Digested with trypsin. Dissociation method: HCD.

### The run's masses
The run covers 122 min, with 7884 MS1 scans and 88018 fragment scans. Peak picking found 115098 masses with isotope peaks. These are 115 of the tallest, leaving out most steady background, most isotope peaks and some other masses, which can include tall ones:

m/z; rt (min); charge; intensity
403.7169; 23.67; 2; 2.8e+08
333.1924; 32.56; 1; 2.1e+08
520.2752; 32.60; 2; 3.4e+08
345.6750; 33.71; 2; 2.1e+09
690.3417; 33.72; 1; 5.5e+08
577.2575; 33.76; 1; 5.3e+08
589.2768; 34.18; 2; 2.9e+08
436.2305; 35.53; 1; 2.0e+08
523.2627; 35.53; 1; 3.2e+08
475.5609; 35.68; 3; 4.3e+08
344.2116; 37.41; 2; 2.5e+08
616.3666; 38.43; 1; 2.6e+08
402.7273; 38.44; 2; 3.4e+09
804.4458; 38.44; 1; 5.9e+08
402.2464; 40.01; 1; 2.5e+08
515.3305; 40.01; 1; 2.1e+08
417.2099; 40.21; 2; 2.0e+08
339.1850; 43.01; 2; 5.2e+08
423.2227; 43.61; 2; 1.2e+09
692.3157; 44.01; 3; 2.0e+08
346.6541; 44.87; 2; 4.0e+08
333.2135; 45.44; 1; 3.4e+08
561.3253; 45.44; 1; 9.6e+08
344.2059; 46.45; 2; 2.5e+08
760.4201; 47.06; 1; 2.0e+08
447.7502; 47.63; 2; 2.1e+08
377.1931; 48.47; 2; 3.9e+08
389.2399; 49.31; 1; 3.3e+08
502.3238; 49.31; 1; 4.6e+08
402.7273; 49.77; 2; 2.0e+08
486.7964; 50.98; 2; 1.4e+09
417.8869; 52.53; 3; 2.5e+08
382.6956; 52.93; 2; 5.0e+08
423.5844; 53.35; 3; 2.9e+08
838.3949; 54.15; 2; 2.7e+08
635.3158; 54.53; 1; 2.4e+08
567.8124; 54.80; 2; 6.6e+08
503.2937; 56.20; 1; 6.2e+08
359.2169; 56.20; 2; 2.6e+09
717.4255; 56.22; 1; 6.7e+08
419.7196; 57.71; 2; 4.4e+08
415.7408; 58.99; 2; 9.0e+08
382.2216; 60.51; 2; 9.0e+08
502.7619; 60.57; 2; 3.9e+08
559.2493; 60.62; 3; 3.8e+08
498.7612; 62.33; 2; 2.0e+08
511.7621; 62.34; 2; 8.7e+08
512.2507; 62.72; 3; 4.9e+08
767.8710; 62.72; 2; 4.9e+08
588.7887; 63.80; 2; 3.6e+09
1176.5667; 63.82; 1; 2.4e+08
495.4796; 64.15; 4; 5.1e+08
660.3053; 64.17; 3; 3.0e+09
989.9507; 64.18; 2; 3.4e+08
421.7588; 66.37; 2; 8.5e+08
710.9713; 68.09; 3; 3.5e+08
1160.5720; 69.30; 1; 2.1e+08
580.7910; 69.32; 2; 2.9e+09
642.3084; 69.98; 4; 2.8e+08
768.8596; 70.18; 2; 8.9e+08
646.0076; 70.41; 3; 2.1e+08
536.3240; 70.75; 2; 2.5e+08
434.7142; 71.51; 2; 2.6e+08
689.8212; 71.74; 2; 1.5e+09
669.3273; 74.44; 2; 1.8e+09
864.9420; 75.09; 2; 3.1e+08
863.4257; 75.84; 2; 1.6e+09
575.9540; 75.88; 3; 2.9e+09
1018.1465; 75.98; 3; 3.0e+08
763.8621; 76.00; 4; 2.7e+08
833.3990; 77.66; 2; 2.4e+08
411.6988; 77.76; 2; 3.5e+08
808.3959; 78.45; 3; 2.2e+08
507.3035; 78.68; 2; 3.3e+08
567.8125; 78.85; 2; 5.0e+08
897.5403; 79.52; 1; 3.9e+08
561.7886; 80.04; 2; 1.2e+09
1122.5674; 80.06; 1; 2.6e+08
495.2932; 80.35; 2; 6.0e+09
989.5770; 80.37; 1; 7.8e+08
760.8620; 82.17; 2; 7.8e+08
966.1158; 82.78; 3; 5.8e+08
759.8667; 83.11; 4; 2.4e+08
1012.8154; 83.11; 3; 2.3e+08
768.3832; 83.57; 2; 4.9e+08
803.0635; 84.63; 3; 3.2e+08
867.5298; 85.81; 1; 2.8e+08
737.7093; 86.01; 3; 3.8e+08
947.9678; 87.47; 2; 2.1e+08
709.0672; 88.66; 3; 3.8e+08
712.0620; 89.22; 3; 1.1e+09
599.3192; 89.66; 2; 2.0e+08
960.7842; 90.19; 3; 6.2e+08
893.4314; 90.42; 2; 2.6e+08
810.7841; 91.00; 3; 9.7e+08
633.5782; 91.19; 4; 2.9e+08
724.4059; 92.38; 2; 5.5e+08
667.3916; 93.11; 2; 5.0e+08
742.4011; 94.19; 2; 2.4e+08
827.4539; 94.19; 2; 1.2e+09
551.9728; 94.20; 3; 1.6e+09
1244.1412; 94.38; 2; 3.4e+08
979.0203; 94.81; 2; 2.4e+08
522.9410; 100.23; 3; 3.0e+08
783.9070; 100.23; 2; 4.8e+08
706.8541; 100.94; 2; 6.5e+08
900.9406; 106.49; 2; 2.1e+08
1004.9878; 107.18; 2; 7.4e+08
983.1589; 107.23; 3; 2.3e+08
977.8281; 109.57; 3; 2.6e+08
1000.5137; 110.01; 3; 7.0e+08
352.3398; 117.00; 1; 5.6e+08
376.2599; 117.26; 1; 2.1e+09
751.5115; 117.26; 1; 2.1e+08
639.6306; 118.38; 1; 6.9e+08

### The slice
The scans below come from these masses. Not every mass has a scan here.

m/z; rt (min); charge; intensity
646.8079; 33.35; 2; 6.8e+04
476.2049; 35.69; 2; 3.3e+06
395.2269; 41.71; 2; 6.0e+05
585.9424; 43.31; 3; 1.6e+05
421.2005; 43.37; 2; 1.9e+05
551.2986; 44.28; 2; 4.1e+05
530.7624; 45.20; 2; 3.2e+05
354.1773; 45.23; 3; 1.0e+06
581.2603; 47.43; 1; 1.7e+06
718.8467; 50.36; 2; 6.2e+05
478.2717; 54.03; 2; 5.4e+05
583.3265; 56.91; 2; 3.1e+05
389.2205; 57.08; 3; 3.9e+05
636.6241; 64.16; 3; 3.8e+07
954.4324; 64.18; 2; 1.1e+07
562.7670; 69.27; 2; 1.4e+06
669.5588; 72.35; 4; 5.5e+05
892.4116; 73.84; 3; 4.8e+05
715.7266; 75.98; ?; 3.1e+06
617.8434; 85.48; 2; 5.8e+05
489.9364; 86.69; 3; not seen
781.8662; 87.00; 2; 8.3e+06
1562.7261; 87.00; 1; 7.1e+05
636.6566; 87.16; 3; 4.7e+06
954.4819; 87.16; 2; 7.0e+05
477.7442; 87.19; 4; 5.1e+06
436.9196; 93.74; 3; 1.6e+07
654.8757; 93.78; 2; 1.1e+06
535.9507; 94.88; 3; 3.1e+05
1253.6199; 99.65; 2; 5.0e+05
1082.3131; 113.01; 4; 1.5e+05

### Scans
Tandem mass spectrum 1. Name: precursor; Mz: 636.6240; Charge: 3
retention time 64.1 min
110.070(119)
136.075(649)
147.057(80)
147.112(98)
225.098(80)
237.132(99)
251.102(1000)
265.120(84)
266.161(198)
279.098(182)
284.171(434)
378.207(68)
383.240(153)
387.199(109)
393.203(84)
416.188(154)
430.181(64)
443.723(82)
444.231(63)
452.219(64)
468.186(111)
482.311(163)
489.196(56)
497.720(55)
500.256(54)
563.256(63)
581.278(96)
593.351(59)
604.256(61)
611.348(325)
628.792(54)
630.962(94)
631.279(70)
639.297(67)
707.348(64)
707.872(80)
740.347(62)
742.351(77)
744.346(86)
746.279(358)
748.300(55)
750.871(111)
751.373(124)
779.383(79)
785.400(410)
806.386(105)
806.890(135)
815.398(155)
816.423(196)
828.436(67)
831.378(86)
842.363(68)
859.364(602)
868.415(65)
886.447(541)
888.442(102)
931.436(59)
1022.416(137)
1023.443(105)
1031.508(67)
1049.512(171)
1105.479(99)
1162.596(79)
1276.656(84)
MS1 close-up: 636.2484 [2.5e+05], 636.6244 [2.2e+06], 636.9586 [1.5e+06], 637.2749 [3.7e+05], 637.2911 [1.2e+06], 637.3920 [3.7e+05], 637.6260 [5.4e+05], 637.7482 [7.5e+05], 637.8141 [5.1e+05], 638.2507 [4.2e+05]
Fragment matches: {"147.112": "y(1) +K", "284.171": "y(2) +H", "383.240": "y(3) +V", "482.311": "y(4) +V", "611.348": "y(5) +E", "785.400": "y(6) +C[+71.0371]", "393.203": "y(6)++", "886.447": "y(7) +T", "443.723": "y(7)++", "1049.512": "y(8) +Y", "1162.596": "y(9) +L", "1276.656": "y(10) +N", "707.348": "y(11)++ +H", "750.871": "y(12)++ +S", "815.398": "y(13)++ +E", "279.098": "b(2) +DY", "746.279": "b(6)", "859.364": "b(7) +L", "430.181": "b(7)++", "1022.416": "b(8) +Y", "266.161": "y(2)-H2O", "593.351": "y(5)-H2O", "1031.508": "y(8)-H2O", "742.351": "y(12)-NH3++", "806.386": "y(13)-H2O++", "806.890": "y(13)-NH3++", "1105.479": "b(9)-H2O", "251.102": "a(2)", "225.098": "SH internal", "265.120": "YT internal", "468.186": "ESHN internal", "110.070": "imm H", "136.075": "imm Y", "751.373": "y(12)++ iso1"}
Potential peptides:
1. DYESHNLYTC[+71.0371]EVVHK - probable

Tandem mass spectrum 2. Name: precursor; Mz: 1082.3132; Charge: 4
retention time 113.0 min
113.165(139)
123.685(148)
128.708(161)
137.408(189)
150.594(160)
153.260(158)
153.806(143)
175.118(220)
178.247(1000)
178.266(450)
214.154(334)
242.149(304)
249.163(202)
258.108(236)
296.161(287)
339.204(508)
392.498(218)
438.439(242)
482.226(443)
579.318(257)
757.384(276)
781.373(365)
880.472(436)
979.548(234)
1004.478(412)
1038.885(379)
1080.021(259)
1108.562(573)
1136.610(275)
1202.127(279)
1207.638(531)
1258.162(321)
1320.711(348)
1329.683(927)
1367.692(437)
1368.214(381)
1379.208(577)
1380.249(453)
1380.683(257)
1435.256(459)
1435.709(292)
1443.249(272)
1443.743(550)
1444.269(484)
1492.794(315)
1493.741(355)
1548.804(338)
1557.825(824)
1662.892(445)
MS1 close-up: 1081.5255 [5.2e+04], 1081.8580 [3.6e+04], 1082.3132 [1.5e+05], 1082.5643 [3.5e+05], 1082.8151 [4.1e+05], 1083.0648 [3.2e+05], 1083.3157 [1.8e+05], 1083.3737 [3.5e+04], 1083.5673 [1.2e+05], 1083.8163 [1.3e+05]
Fragment matches: {"175.118": "y(1) +R", "579.318": "y(4) +FEK", "781.373": "y(6) +SD", "1108.562": "y(9) +EVV", "1207.638": "y(10) +V", "1320.711": "y(11) +I", "1662.892": "y(14) +ITQ", "1136.610": "y(20)++", "1329.683": "y(24)++", "1379.208": "y(25)++ +V", "1443.249": "y(26)++ +Q", "1492.794": "y(27)++ +V", "242.149": "b(2) +QL", "1004.478": "b(9)", "880.472": "y(15)-NH3++", "296.161": "b(3)-NH3", "482.226": "b(5)-NH3", "757.384": "b(7)-H2O", "1380.683": "b(26)-NH3++", "214.154": "a(2)", "258.108": "AAD internal", "339.204": "PIQ internal", "1443.743": "y(26)++ iso1"}
Potential peptides:
1. QLAADYLNDPIQVQVGSLELSASHNITQIVEVVSDFEKR - probable

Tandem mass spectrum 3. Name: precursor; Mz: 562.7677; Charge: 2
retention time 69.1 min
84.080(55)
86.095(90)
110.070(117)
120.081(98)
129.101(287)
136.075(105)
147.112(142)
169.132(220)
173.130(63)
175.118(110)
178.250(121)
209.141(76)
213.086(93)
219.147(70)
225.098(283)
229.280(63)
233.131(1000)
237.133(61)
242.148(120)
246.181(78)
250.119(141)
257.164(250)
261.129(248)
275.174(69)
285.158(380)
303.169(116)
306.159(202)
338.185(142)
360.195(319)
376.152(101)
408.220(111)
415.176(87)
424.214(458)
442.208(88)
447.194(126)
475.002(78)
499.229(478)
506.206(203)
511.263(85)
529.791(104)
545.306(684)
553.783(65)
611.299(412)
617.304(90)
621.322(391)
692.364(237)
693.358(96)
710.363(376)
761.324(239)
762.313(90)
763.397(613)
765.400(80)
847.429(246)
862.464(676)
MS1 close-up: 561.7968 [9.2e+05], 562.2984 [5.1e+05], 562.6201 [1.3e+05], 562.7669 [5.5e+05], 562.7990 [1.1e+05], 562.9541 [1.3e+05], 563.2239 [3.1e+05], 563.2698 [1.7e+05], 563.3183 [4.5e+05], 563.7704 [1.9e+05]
Fragment matches: {"175.118": "y(1) +R", "338.185": "y(2) +Y", "611.299": "y(4) +WS", "710.363": "y(5) +V", "847.429": "y(6) +H", "424.214": "y(6)++", "415.176": "b(3) +NYH", "692.364": "y(5)-H2O", "250.119": "a(2)", "110.070": "imm H", "136.075": "imm Y"}
Potential peptides:
1. NYHVWSYR - secure

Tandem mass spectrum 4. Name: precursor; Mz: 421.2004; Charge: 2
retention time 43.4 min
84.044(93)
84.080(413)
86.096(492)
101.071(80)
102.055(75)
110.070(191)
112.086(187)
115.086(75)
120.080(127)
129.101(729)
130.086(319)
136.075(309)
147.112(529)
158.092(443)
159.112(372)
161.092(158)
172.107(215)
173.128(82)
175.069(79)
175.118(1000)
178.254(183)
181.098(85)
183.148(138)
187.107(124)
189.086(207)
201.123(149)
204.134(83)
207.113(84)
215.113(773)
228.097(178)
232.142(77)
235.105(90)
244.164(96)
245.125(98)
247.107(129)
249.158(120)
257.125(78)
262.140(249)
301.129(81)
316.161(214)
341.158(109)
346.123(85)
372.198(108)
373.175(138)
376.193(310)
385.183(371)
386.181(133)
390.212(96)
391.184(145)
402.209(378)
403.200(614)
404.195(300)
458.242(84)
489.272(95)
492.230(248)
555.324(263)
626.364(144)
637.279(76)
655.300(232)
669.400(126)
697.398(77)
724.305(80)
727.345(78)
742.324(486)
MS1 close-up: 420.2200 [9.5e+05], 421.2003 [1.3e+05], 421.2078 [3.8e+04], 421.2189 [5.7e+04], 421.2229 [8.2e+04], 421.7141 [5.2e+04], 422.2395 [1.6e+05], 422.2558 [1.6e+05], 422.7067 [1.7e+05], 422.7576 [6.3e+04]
Fragment matches: {"147.112": "y(1) +K", "262.140": "y(2) +D", "391.184": "y(3) +E", "492.230": "y(4) +T", "655.300": "y(5) +Y", "742.324": "y(6) +S", "187.107": "b(2) +VS", "129.101": "y(1)-H2O", "130.086": "y(1)-NH3", "373.175": "y(3)-H2O", "637.279": "y(5)-H2O", "159.112": "a(2)", "346.123": "TED internal", "84.044": "imm E-H2O", "84.080": "imm K-NH3", "102.055": "imm E", "136.075": "imm Y"}
Potential peptides:
1. VSYTEDK - secure

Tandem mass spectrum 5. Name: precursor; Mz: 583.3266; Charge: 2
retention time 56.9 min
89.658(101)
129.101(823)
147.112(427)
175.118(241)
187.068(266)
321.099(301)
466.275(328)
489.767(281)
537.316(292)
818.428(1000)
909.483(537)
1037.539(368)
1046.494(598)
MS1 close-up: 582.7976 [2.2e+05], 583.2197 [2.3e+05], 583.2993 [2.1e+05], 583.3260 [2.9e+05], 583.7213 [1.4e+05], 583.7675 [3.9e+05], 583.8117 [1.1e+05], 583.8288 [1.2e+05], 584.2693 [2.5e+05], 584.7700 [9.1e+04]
Fragment matches: {"175.118": "y(1) +R", "466.275": "y(4) +PPP", "537.316": "y(5) +A", "909.483": "y(8) +SWV", "1037.539": "y(9) +Q"}
Potential peptides:
1. KQSWVAPPPR - secure

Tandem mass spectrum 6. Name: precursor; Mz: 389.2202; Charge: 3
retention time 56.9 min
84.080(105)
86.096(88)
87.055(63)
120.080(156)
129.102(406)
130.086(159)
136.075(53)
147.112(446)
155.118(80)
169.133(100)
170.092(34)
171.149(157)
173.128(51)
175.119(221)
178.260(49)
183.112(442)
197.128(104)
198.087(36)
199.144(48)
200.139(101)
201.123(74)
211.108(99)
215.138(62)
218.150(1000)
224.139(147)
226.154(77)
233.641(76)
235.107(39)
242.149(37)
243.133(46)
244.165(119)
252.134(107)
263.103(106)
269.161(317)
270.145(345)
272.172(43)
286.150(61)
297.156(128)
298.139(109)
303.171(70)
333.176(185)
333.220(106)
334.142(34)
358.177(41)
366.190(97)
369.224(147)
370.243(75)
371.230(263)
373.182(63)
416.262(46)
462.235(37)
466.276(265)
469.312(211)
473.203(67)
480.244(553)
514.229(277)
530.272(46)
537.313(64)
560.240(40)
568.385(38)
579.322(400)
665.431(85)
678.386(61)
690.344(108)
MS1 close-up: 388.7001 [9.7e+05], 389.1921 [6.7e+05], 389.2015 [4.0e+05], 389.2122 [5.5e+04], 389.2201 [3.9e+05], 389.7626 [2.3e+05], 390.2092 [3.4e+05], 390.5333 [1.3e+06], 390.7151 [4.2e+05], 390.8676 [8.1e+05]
Same neutral mass as scan 5, at another charge and at about the same time. The peaks in common include that scan's y(1), y(4) and y(5).
Fragment matches: {"175.119": "y(1) +R", "272.172": "y(2) +P", "369.224": "y(3) +P", "466.276": "y(4) +P", "233.641": "y(4)++", "537.313": "y(5) +A", "269.161": "y(5)++", "530.272": "b(4)", "120.080": "b(2)-H2O++", "84.080": "imm K-NH3"}
Potential peptides:
1. KQSWVAPPPR - probable

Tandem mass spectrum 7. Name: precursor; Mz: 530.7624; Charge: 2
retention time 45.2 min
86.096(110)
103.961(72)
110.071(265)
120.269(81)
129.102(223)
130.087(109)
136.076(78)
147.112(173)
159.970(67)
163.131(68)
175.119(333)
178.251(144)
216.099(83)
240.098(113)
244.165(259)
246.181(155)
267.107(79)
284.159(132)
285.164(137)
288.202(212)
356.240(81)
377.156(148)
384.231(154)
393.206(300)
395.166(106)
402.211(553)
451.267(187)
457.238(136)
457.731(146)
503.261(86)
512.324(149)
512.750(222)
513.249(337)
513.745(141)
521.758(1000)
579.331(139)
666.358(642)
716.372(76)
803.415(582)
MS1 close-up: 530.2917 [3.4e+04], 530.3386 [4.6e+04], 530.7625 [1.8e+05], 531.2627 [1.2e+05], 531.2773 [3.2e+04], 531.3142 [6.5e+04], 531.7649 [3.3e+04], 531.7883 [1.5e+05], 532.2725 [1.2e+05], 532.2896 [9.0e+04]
Fragment matches: {"175.119": "y(1) +R", "288.202": "y(2) +L", "451.267": "y(3) +Y", "579.331": "y(4) +Q", "666.358": "y(5) +S", "803.415": "y(6) +H", "402.211": "y(6)++", "395.166": "b(3) +EQH", "393.206": "y(6)-H2O++", "457.238": "y(7)-H2O++", "457.731": "y(7)-NH3++", "240.098": "b(2)-H2O", "377.156": "b(3)-H2O", "521.758": "prec-H2O++", "216.099": "SQ internal", "86.096": "imm L/I", "110.071": "imm H", "136.076": "imm Y"}
Potential peptides:
1. EQHSQYLR - secure

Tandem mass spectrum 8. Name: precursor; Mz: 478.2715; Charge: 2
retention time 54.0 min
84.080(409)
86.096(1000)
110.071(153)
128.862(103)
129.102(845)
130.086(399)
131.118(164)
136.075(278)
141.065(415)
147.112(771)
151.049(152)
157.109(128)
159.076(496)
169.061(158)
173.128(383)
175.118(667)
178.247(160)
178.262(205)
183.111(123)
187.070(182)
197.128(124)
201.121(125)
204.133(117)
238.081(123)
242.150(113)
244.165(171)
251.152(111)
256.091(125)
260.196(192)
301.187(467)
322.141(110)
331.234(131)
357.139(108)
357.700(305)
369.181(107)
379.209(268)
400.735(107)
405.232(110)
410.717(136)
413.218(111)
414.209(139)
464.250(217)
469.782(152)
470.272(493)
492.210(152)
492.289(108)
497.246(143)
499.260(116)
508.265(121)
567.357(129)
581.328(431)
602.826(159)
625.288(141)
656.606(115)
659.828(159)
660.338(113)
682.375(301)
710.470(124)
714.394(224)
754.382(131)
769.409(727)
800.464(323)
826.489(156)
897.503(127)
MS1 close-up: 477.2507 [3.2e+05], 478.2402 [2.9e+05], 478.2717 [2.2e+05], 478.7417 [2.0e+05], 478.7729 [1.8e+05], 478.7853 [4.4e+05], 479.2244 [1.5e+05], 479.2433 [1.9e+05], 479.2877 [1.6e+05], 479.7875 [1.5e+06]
Fragment matches: {"147.112": "y(1) +K", "204.133": "y(2) +G", "301.187": "y(3) +P", "464.250": "y(4) +Y", "714.394": "y(6) +HL", "357.700": "y(6)++", "242.150": "b(2) +LQ", "379.209": "b(3) +H", "492.289": "b(4) +L", "129.102": "y(1)-H2O", "130.086": "y(1)-NH3", "413.218": "y(7)-NH3++", "84.080": "imm K-NH3", "86.096": "imm L/I", "110.071": "imm H", "136.075": "imm Y"}
Potential peptides:
1. LQHLYPGK - secure

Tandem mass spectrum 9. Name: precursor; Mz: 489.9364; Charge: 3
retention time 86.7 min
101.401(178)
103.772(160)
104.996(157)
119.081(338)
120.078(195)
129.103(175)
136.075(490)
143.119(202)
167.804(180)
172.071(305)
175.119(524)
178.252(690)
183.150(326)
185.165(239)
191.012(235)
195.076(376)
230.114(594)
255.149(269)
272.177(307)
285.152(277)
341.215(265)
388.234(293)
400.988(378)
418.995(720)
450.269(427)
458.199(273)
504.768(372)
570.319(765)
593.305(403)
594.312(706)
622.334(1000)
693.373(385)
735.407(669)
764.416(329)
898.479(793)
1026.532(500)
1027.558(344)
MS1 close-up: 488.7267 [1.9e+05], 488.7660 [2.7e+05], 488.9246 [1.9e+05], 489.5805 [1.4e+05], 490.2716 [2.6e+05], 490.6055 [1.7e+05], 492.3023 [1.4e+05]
Fragment matches: {"175.119": "y(1) +R", "622.334": "y(5)", "735.407": "y(6) +L", "898.479": "y(7) +Y", "1026.532": "y(8) +Q", "230.114": "b(2) +TQ", "570.319": "b(5) +VLQ", "504.768": "y(8)-H2O++", "120.078": "imm F", "136.075": "imm Y"}
Potential peptides:
1. TQVLQYLGDKFR - secure

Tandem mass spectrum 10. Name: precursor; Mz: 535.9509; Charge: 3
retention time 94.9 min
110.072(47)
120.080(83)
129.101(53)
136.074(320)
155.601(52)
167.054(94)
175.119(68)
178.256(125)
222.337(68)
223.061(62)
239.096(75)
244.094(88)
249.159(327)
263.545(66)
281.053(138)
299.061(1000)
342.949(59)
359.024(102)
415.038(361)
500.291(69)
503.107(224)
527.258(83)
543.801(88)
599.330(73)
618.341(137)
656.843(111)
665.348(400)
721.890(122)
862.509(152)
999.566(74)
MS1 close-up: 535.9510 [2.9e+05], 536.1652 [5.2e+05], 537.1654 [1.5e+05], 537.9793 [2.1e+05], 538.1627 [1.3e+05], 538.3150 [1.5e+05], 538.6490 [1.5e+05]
Fragment matches: {"175.119": "y(1) +R", "862.509": "y(7)", "999.566": "y(8) +H", "500.291": "y(8)++", "543.801": "y(9)++ +S", "665.348": "y(11)++ +DQ", "721.890": "y(12)++ +I", "599.330": "y(10)-NH3++", "656.843": "y(11)-NH3++", "249.159": "a(2)", "244.094": "DQ internal", "110.072": "imm H", "120.080": "imm F", "136.074": "imm Y"}
Potential peptides:
1. YIDQSHSLNLFLR - secure

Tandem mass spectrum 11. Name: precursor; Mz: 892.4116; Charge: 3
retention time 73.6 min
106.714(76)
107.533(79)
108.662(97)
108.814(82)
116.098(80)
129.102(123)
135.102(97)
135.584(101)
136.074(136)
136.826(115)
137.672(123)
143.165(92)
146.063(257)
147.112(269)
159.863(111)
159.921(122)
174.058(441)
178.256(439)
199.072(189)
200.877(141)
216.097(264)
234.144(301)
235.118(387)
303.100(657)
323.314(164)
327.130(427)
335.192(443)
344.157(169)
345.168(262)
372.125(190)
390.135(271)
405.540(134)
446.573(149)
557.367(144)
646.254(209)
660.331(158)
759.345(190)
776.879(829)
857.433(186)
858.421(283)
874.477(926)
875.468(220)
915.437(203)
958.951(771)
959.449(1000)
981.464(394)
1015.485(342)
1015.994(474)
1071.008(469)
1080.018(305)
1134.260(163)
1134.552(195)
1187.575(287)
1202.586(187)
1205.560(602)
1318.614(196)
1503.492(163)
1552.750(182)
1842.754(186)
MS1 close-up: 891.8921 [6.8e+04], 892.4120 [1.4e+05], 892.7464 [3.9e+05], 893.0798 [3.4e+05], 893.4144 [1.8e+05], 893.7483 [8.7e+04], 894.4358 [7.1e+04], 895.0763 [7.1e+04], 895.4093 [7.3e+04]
Fragment matches: {"147.112": "y(1) +K", "234.144": "y(2) +S", "335.192": "y(3) +T", "981.464": "y(10)", "1205.560": "y(12) +SH", "1552.750": "y(15) +PHI", "776.879": "y(15)++", "858.421": "y(16)++ +Y", "915.437": "y(17)++ +N", "958.951": "y(18)++ +S", "1015.485": "y(19)++ +L", "174.058": "b(1) +[+42.0106]-M", "303.100": "b(2) +E", "390.135": "b(3) +S", "646.254": "b(5) +QQ", "759.345": "b(6) +L", "129.102": "y(1)-H2O", "1071.008": "y(20)-NH3++", "1134.552": "y(21)-H2O++", "372.125": "b(3)-H2O", "146.063": "a(1)", "216.097": "SQ internal", "235.118": "PH internal", "344.157": "SQQ internal", "136.074": "imm Y", "959.449": "y(18)++ iso1", "1015.994": "y(19)++ iso1"}
Potential peptides:
1. [+42.0106]-MESQQLSNYPHISHGSAC[+71.0371]ASVTSK - probable

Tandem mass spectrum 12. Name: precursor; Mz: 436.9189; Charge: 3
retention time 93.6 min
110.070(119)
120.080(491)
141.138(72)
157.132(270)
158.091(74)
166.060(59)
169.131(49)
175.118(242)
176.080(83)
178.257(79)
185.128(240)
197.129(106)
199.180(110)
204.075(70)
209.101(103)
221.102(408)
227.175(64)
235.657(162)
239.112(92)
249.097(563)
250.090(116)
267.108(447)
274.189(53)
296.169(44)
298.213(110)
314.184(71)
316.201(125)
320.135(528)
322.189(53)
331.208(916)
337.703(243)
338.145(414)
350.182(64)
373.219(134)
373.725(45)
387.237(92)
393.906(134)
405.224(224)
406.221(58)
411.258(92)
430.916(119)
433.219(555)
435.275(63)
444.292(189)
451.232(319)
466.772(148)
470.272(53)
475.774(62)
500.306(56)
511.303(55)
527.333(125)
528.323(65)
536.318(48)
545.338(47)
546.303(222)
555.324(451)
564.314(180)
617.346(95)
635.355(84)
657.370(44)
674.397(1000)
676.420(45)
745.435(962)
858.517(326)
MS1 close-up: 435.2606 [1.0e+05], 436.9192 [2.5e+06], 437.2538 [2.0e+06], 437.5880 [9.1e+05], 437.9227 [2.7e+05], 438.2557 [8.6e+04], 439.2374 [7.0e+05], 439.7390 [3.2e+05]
Fragment matches: {"175.118": "y(1) +R", "435.275": "y(3) +FL", "564.314": "y(4) +E", "227.175": "b(2) +LI", "298.213": "b(3) +A", "745.435": "b(6) +YQR", "373.219": "b(6)++", "158.091": "y(1)-NH3", "546.303": "y(4)-H2O", "199.180": "a(2)", "430.916": "prec-H2O+++", "433.219": "REF internal", "120.080": "imm F"}
Potential peptides:
1. LIAYQREFLR - probable

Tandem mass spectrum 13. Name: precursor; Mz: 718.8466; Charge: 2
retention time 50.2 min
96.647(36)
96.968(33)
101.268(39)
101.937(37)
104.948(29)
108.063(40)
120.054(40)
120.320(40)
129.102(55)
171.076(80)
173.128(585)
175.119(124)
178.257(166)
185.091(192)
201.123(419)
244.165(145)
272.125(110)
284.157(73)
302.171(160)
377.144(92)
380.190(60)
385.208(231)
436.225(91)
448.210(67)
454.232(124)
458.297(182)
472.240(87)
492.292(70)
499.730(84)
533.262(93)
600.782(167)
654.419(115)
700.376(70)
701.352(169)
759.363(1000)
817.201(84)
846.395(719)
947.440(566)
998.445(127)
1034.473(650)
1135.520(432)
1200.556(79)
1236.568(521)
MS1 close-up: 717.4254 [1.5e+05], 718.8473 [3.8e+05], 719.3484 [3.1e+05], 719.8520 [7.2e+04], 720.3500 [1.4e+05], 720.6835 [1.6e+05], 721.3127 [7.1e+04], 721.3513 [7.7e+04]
Fragment matches: {"175.119": "y(1) +R", "533.262": "y(4) +QTE", "759.363": "y(6) +PE", "846.395": "y(7) +S", "947.440": "y(8) +T", "1034.473": "y(9) +S", "1135.520": "y(10) +T", "1236.568": "y(11) +T", "201.123": "b(2) +SI", "302.171": "b(3) +T", "284.157": "b(3)-H2O", "385.208": "b(4)-H2O", "472.240": "b(5)-H2O", "173.128": "a(2)", "185.091": "SP internal"}
Potential peptides:
1. SITTSTSPEQTER - secure

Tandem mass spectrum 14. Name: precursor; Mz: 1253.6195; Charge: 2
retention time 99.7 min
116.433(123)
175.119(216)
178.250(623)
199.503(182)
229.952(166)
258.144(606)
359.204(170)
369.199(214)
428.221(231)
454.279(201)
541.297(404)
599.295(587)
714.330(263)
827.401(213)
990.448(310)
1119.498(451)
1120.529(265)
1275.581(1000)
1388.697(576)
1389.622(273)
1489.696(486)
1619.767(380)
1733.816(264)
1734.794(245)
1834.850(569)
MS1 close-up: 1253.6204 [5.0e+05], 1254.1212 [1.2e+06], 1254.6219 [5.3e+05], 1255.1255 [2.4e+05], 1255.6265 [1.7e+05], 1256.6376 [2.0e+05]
Fragment matches: {"175.119": "y(1) +R", "369.199": "y(3) +HG", "599.295": "y(5) +TE", "714.330": "y(6) +D", "827.401": "y(7) +L", "990.448": "y(8) +Y", "1119.498": "y(9) +E", "1275.581": "y(11) +GV", "1388.697": "y(12) +L", "1733.816": "y(15) +DET", "1834.850": "y(16) +T", "258.144": "b(3) +TGV", "541.297": "b(6)-H2O"}
Potential peptides:
1. TGVITSITDETLGVEYLDTEHGR - secure

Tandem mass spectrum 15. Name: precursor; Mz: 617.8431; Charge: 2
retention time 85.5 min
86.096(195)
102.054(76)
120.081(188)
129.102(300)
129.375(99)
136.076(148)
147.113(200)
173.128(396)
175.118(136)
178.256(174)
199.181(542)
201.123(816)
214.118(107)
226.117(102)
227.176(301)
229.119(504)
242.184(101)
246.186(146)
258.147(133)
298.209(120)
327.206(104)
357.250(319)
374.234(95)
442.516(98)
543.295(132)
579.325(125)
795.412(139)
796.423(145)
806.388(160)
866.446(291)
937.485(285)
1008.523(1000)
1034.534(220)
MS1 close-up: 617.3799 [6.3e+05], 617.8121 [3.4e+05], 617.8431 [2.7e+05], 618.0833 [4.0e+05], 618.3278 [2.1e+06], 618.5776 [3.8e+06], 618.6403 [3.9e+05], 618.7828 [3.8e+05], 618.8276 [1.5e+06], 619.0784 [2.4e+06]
Fragment matches: {"175.118": "y(1) +R", "579.325": "y(5)", "795.412": "y(7) +SE", "866.446": "y(8) +A", "937.485": "y(9) +A", "1008.523": "y(10) +A", "227.176": "b(2) +II", "298.209": "b(3) +A", "199.181": "a(2)", "173.128": "LS-CO internal", "201.123": "LS internal", "214.118": "AAA internal", "258.147": "LSG internal", "327.206": "IAAA internal", "86.096": "imm L/I", "102.054": "imm E", "120.081": "imm F"}
Potential peptides:
1. IIAAASELSGFR - secure

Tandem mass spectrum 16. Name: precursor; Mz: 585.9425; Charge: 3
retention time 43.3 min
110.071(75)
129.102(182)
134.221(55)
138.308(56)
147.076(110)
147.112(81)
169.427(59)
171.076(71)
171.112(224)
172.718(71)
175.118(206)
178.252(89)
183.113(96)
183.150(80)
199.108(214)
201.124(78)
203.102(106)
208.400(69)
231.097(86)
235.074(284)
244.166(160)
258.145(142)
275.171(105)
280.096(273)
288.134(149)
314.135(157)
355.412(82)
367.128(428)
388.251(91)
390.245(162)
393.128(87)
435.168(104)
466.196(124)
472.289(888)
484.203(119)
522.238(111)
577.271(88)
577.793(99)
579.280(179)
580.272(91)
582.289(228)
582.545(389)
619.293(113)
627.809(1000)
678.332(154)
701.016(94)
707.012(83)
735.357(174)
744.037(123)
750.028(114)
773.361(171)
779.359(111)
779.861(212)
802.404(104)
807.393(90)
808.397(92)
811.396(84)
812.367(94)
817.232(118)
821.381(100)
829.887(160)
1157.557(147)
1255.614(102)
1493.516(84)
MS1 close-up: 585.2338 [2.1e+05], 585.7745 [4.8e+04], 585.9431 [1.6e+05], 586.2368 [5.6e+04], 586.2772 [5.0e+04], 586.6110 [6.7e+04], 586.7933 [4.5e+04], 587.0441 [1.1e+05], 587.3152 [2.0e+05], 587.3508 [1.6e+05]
Fragment matches: {"175.118": "y(1) +R", "390.245": "y(3) +SK", "735.357": "y(6) +TED", "1157.557": "y(10)", "579.280": "y(10)++", "627.809": "y(11)++ +P", "678.332": "y(12)++ +T", "779.359": "y(14)++ +DS", "829.887": "y(15)++ +T", "199.108": "b(2) +PT", "314.135": "b(3) +D", "522.238": "y(9)-NH3++", "619.293": "y(11)-NH3++", "821.381": "y(15)-NH3++", "484.203": "b(5)-H2O", "171.112": "a(2)", "580.272": "prec-NH3+++", "110.071": "imm H"}
Potential peptides:
1. PTDSTPPSTHTEDSKR - secure

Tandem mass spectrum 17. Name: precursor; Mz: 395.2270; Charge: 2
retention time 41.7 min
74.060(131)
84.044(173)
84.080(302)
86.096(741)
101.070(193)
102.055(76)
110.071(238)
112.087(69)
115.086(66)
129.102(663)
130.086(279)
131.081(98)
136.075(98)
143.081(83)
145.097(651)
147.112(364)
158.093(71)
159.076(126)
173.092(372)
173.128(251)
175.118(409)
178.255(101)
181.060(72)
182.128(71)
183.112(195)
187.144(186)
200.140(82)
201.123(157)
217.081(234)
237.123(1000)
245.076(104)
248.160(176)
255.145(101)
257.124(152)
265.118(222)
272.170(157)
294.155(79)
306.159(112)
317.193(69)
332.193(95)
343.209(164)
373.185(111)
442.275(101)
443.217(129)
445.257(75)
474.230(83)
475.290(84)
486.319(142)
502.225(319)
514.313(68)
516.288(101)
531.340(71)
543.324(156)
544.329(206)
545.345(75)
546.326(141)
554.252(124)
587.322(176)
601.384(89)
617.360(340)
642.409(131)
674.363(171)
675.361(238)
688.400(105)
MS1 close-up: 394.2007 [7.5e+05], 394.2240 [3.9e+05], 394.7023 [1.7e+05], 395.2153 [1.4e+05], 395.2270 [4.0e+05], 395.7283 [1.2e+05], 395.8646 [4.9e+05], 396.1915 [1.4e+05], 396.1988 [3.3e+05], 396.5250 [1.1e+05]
Fragment matches: {"147.112": "y(1) +K", "248.160": "y(2) +T", "475.290": "y(4) +NL", "546.326": "y(5) +A", "617.360": "y(6) +A", "688.400": "y(7) +A", "173.092": "b(2) +TA", "129.102": "y(1)-H2O", "130.086": "y(1)-NH3", "74.060": "a(1)", "145.097": "a(2)", "257.124": "AAN internal", "84.080": "imm K-NH3", "86.096": "imm L/I"}
Potential peptides:
1. TAAANLTK - secure

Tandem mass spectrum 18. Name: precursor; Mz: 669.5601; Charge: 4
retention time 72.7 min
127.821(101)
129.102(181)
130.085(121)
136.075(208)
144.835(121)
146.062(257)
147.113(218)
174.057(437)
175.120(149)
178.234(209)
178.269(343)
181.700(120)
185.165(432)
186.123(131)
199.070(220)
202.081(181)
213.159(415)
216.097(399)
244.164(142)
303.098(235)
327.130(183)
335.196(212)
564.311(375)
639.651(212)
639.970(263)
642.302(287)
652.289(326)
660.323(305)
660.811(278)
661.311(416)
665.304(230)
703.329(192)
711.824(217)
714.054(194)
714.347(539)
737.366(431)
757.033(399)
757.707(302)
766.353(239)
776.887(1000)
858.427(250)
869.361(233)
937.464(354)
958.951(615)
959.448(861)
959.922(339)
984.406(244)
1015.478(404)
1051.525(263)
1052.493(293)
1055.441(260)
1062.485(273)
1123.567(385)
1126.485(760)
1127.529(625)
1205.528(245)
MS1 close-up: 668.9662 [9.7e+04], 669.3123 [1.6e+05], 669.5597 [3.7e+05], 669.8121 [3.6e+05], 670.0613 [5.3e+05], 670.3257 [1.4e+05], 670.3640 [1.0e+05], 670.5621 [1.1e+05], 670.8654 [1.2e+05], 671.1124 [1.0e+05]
Same neutral mass as scan 11, in a different charge state. Recurring here: that scan's b(1), b(2), y(1), y(3), y(15)++, y(16)++, y(18)++ and y(19)++.
Fragment matches: {"147.113": "y(1) +K", "335.196": "y(3) +TS", "776.887": "y(15)++", "858.427": "y(16)++ +Y", "958.951": "y(18)++ +SN", "1015.478": "y(19)++ +L", "174.057": "b(1) +[+42.0106]-M", "303.098": "b(2) +E", "129.102": "y(1)-H2O", "130.085": "y(1)-NH3", "146.062": "a(1)", "665.304": "prec-NH3++++", "216.097": "GSA internal", "136.075": "imm Y", "959.448": "y(18)++ iso1"}
Potential peptides:
1. [+42.0106]-MESQQLSNYPHISHGSAC[+71.0371]ASVTSK - probable

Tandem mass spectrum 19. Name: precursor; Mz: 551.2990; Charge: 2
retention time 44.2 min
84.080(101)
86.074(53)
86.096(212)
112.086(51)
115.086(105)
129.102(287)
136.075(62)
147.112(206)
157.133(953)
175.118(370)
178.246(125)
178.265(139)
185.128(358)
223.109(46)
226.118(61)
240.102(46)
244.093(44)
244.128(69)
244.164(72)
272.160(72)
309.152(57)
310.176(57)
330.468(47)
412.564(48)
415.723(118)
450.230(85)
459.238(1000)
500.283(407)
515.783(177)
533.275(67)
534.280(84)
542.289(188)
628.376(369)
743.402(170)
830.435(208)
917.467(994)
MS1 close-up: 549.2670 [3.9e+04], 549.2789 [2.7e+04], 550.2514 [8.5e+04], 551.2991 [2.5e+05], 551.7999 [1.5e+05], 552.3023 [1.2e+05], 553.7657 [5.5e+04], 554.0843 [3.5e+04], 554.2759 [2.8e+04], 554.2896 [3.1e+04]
Fragment matches: {"175.118": "y(1) +R", "500.283": "y(4) +PID", "628.376": "y(5) +K", "743.402": "y(6) +D", "830.435": "y(7) +S", "415.723": "y(7)++", "917.467": "y(8) +S", "459.238": "y(8)++", "515.783": "y(9)++ +I", "185.128": "b(2) +AI", "272.160": "b(3) +S", "450.230": "y(8)-H2O++", "157.133": "a(2)", "244.164": "a(3)", "542.289": "prec-H2O++", "244.128": "DK internal", "84.080": "imm K-NH3", "86.096": "imm L/I", "112.086": "imm R-NH3"}
Potential peptides:
1. AISSDKPIDR - secure

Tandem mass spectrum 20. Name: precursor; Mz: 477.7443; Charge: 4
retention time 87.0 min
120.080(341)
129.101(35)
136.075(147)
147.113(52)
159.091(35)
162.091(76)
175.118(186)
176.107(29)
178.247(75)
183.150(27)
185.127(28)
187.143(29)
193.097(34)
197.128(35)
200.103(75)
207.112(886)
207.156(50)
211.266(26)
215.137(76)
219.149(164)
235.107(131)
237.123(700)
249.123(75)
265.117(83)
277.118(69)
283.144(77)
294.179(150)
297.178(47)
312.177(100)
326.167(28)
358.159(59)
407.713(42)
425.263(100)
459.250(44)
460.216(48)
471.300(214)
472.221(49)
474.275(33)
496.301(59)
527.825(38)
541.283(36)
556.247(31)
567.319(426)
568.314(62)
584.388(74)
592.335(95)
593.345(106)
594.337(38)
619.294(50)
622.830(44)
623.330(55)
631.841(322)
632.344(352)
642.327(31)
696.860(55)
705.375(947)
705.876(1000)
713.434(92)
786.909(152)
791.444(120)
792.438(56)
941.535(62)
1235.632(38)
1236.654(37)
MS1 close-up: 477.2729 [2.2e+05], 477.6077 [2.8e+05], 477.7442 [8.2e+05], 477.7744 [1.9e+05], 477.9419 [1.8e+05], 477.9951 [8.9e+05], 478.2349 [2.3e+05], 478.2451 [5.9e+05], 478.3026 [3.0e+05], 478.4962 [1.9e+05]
Fragment matches: {"175.118": "y(1) +R", "312.177": "y(2) +H", "425.263": "y(3) +I", "496.301": "y(4) +A", "593.345": "y(5) +P", "297.178": "y(5)++", "791.444": "y(7) +PT", "474.275": "y(8)++ +R", "567.319": "y(9)++ +W", "631.841": "y(10)++ +E", "705.375": "y(11)++ +F", "786.909": "y(12)++ +Y", "235.107": "b(2) +SF", "622.830": "y(10)-H2O++", "623.330": "y(10)-NH3++", "696.860": "y(11)-NH3++", "207.112": "a(2)", "185.127": "AI internal", "237.123": "TY-CO internal", "249.123": "FT internal", "265.117": "TY internal", "277.118": "FE internal", "541.283": "WRPT internal", "619.294": "FEWR internal", "120.080": "imm F", "136.075": "imm Y", "159.091": "imm W", "632.344": "y(10)++ iso1", "705.876": "y(11)++ iso1"}
Potential peptides:
1. SFTYFEWRPTPAIHR - secure

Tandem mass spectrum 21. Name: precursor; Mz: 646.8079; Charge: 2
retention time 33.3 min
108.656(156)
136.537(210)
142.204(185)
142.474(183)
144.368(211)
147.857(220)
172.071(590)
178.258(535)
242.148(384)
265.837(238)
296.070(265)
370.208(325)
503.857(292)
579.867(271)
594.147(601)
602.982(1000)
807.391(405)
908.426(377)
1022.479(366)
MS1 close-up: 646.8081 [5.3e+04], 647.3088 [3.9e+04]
Fragment matches: {"807.391": "y(7)", "908.426": "y(8) +T", "1022.479": "y(9) +N", "172.071": "b(2) +GN"}
Potential peptides:
1. GNVNTSQTEQSK - probable

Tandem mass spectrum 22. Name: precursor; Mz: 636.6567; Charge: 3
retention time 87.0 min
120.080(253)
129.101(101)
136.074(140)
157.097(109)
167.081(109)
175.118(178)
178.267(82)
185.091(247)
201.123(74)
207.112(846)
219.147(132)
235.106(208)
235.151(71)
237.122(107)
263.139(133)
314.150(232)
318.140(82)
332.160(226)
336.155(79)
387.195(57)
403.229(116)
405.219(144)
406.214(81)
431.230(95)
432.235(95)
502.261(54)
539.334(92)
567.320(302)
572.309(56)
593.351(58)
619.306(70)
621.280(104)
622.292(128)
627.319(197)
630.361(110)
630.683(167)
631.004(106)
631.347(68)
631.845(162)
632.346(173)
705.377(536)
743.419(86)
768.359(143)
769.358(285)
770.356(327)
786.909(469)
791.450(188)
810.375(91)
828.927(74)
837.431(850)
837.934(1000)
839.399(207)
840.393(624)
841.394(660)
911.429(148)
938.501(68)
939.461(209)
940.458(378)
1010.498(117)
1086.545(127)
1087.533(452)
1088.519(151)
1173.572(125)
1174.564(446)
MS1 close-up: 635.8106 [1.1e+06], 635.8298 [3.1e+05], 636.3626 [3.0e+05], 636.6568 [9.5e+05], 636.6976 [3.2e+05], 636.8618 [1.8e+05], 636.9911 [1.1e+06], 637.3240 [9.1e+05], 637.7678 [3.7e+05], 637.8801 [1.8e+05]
The same neutral mass as scan 20, in a different charge state and at about the same time. The peaks in common include scan 20's b(2), y(1), y(5), y(7), y(9)++, y(10)++, y(11)++ and y(12)++.
Fragment matches: {"175.118": "y(1) +R", "593.351": "y(5)", "791.450": "y(7) +PT", "567.320": "y(9)++ +WR", "631.845": "y(10)++ +E", "705.377": "y(11)++ +F", "786.909": "y(12)++ +Y", "837.431": "y(13)++ +T", "235.106": "b(2) +SF", "336.155": "b(3) +T", "828.927": "y(13)-NH3++", "318.140": "b(3)-H2O", "207.112": "a(2)", "120.080": "imm F", "136.074": "imm Y", "632.346": "y(10)++ iso1", "837.934": "y(13)++ iso1"}
Potential peptides:
1. SFTYFEWRPTPAIHR - secure

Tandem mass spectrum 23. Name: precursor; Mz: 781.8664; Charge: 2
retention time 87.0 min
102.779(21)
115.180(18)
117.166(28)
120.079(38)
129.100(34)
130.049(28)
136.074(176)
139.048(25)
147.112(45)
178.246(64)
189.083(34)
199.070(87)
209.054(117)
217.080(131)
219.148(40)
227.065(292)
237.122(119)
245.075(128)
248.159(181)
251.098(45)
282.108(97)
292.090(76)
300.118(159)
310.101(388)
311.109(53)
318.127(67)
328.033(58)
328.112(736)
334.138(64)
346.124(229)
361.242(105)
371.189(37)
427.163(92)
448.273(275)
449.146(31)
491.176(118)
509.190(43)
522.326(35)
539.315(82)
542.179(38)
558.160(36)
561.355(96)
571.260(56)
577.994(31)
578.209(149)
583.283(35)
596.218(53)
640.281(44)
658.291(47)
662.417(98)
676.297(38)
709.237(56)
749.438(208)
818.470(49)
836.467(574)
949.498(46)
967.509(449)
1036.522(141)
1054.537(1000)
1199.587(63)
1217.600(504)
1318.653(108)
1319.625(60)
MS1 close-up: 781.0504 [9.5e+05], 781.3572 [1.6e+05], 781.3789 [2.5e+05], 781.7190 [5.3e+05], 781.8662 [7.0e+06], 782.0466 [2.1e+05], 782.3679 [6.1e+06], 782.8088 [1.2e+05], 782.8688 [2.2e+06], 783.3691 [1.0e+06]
Fragment matches: {"147.112": "y(1) +K", "248.159": "y(2) +T", "361.242": "y(3) +L", "448.273": "y(4) +S", "561.355": "y(5) +L", "749.438": "y(7) +ST", "836.467": "y(8) +S", "967.509": "y(9) +M", "1054.537": "y(10) +S", "1217.600": "y(11) +Y", "1318.653": "y(12) +T", "245.075": "b(2) +(+42.01)-DS", "346.124": "b(3) +T", "509.190": "b(4) +Y", "596.218": "b(5) +S", "129.100": "y(1)-H2O", "949.498": "y(9)-H2O", "1036.522": "y(10)-H2O", "1199.587": "y(11)-H2O", "227.065": "b(2)-H2O", "328.112": "b(3)-H2O", "491.176": "b(4)-H2O", "578.209": "b(5)-H2O", "709.237": "b(6)-H2O", "130.049": "a(1)", "217.080": "a(2)", "318.127": "a(3)", "136.074": "imm Y"}
Potential peptides:
1. (+42.01)-DSTYSMSSTLSLTK - probable

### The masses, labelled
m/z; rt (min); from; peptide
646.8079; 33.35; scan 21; GNVNTSQTEQSK
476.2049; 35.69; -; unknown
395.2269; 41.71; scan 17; TAAANLTK
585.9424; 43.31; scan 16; PTDSTPPSTHTEDSKR
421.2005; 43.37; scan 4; VSYTEDK
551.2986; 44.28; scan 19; AISSDKPIDR
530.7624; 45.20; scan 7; EQHSQYLR
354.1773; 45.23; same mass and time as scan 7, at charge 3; EQHSQYLR
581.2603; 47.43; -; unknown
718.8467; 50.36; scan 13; SITTSTSPEQTER
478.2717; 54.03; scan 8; LQHLYPGK
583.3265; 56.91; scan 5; KQSWVAPPPR
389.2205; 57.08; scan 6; KQSWVAPPPR
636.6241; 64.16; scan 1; DYESHNLYTC[+71.0371]EVVHK
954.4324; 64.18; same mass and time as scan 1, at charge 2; DYESHNLYTC[+71.0371]EVVHK
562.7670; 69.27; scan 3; NYHVWSYR
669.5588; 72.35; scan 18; [+42.0106]-MESQQLSNYPHISHGSAC[+71.0371]ASVTSK
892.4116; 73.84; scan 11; [+42.0106]-MESQQLSNYPHISHGSAC[+71.0371]ASVTSK
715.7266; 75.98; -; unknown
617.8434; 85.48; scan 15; IIAAASELSGFR
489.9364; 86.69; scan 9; TQVLQYLGDKFR
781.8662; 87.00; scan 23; (+42.01)-DSTYSMSSTLSLTK
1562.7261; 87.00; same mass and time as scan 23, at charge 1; (+42.01)-DSTYSMSSTLSLTK
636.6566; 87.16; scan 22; SFTYFEWRPTPAIHR
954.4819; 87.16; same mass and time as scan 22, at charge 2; SFTYFEWRPTPAIHR
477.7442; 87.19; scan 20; SFTYFEWRPTPAIHR
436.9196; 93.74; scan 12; LIAYQREFLR
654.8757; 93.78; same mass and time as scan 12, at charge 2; LIAYQREFLR
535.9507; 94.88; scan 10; YIDQSHSLNLFLR
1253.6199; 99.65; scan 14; TGVITSITDETLGVEYLDTEHGR
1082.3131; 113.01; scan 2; QLAADYLNDPIQVQVGSLELSASHNITQIVEVVSDFEKR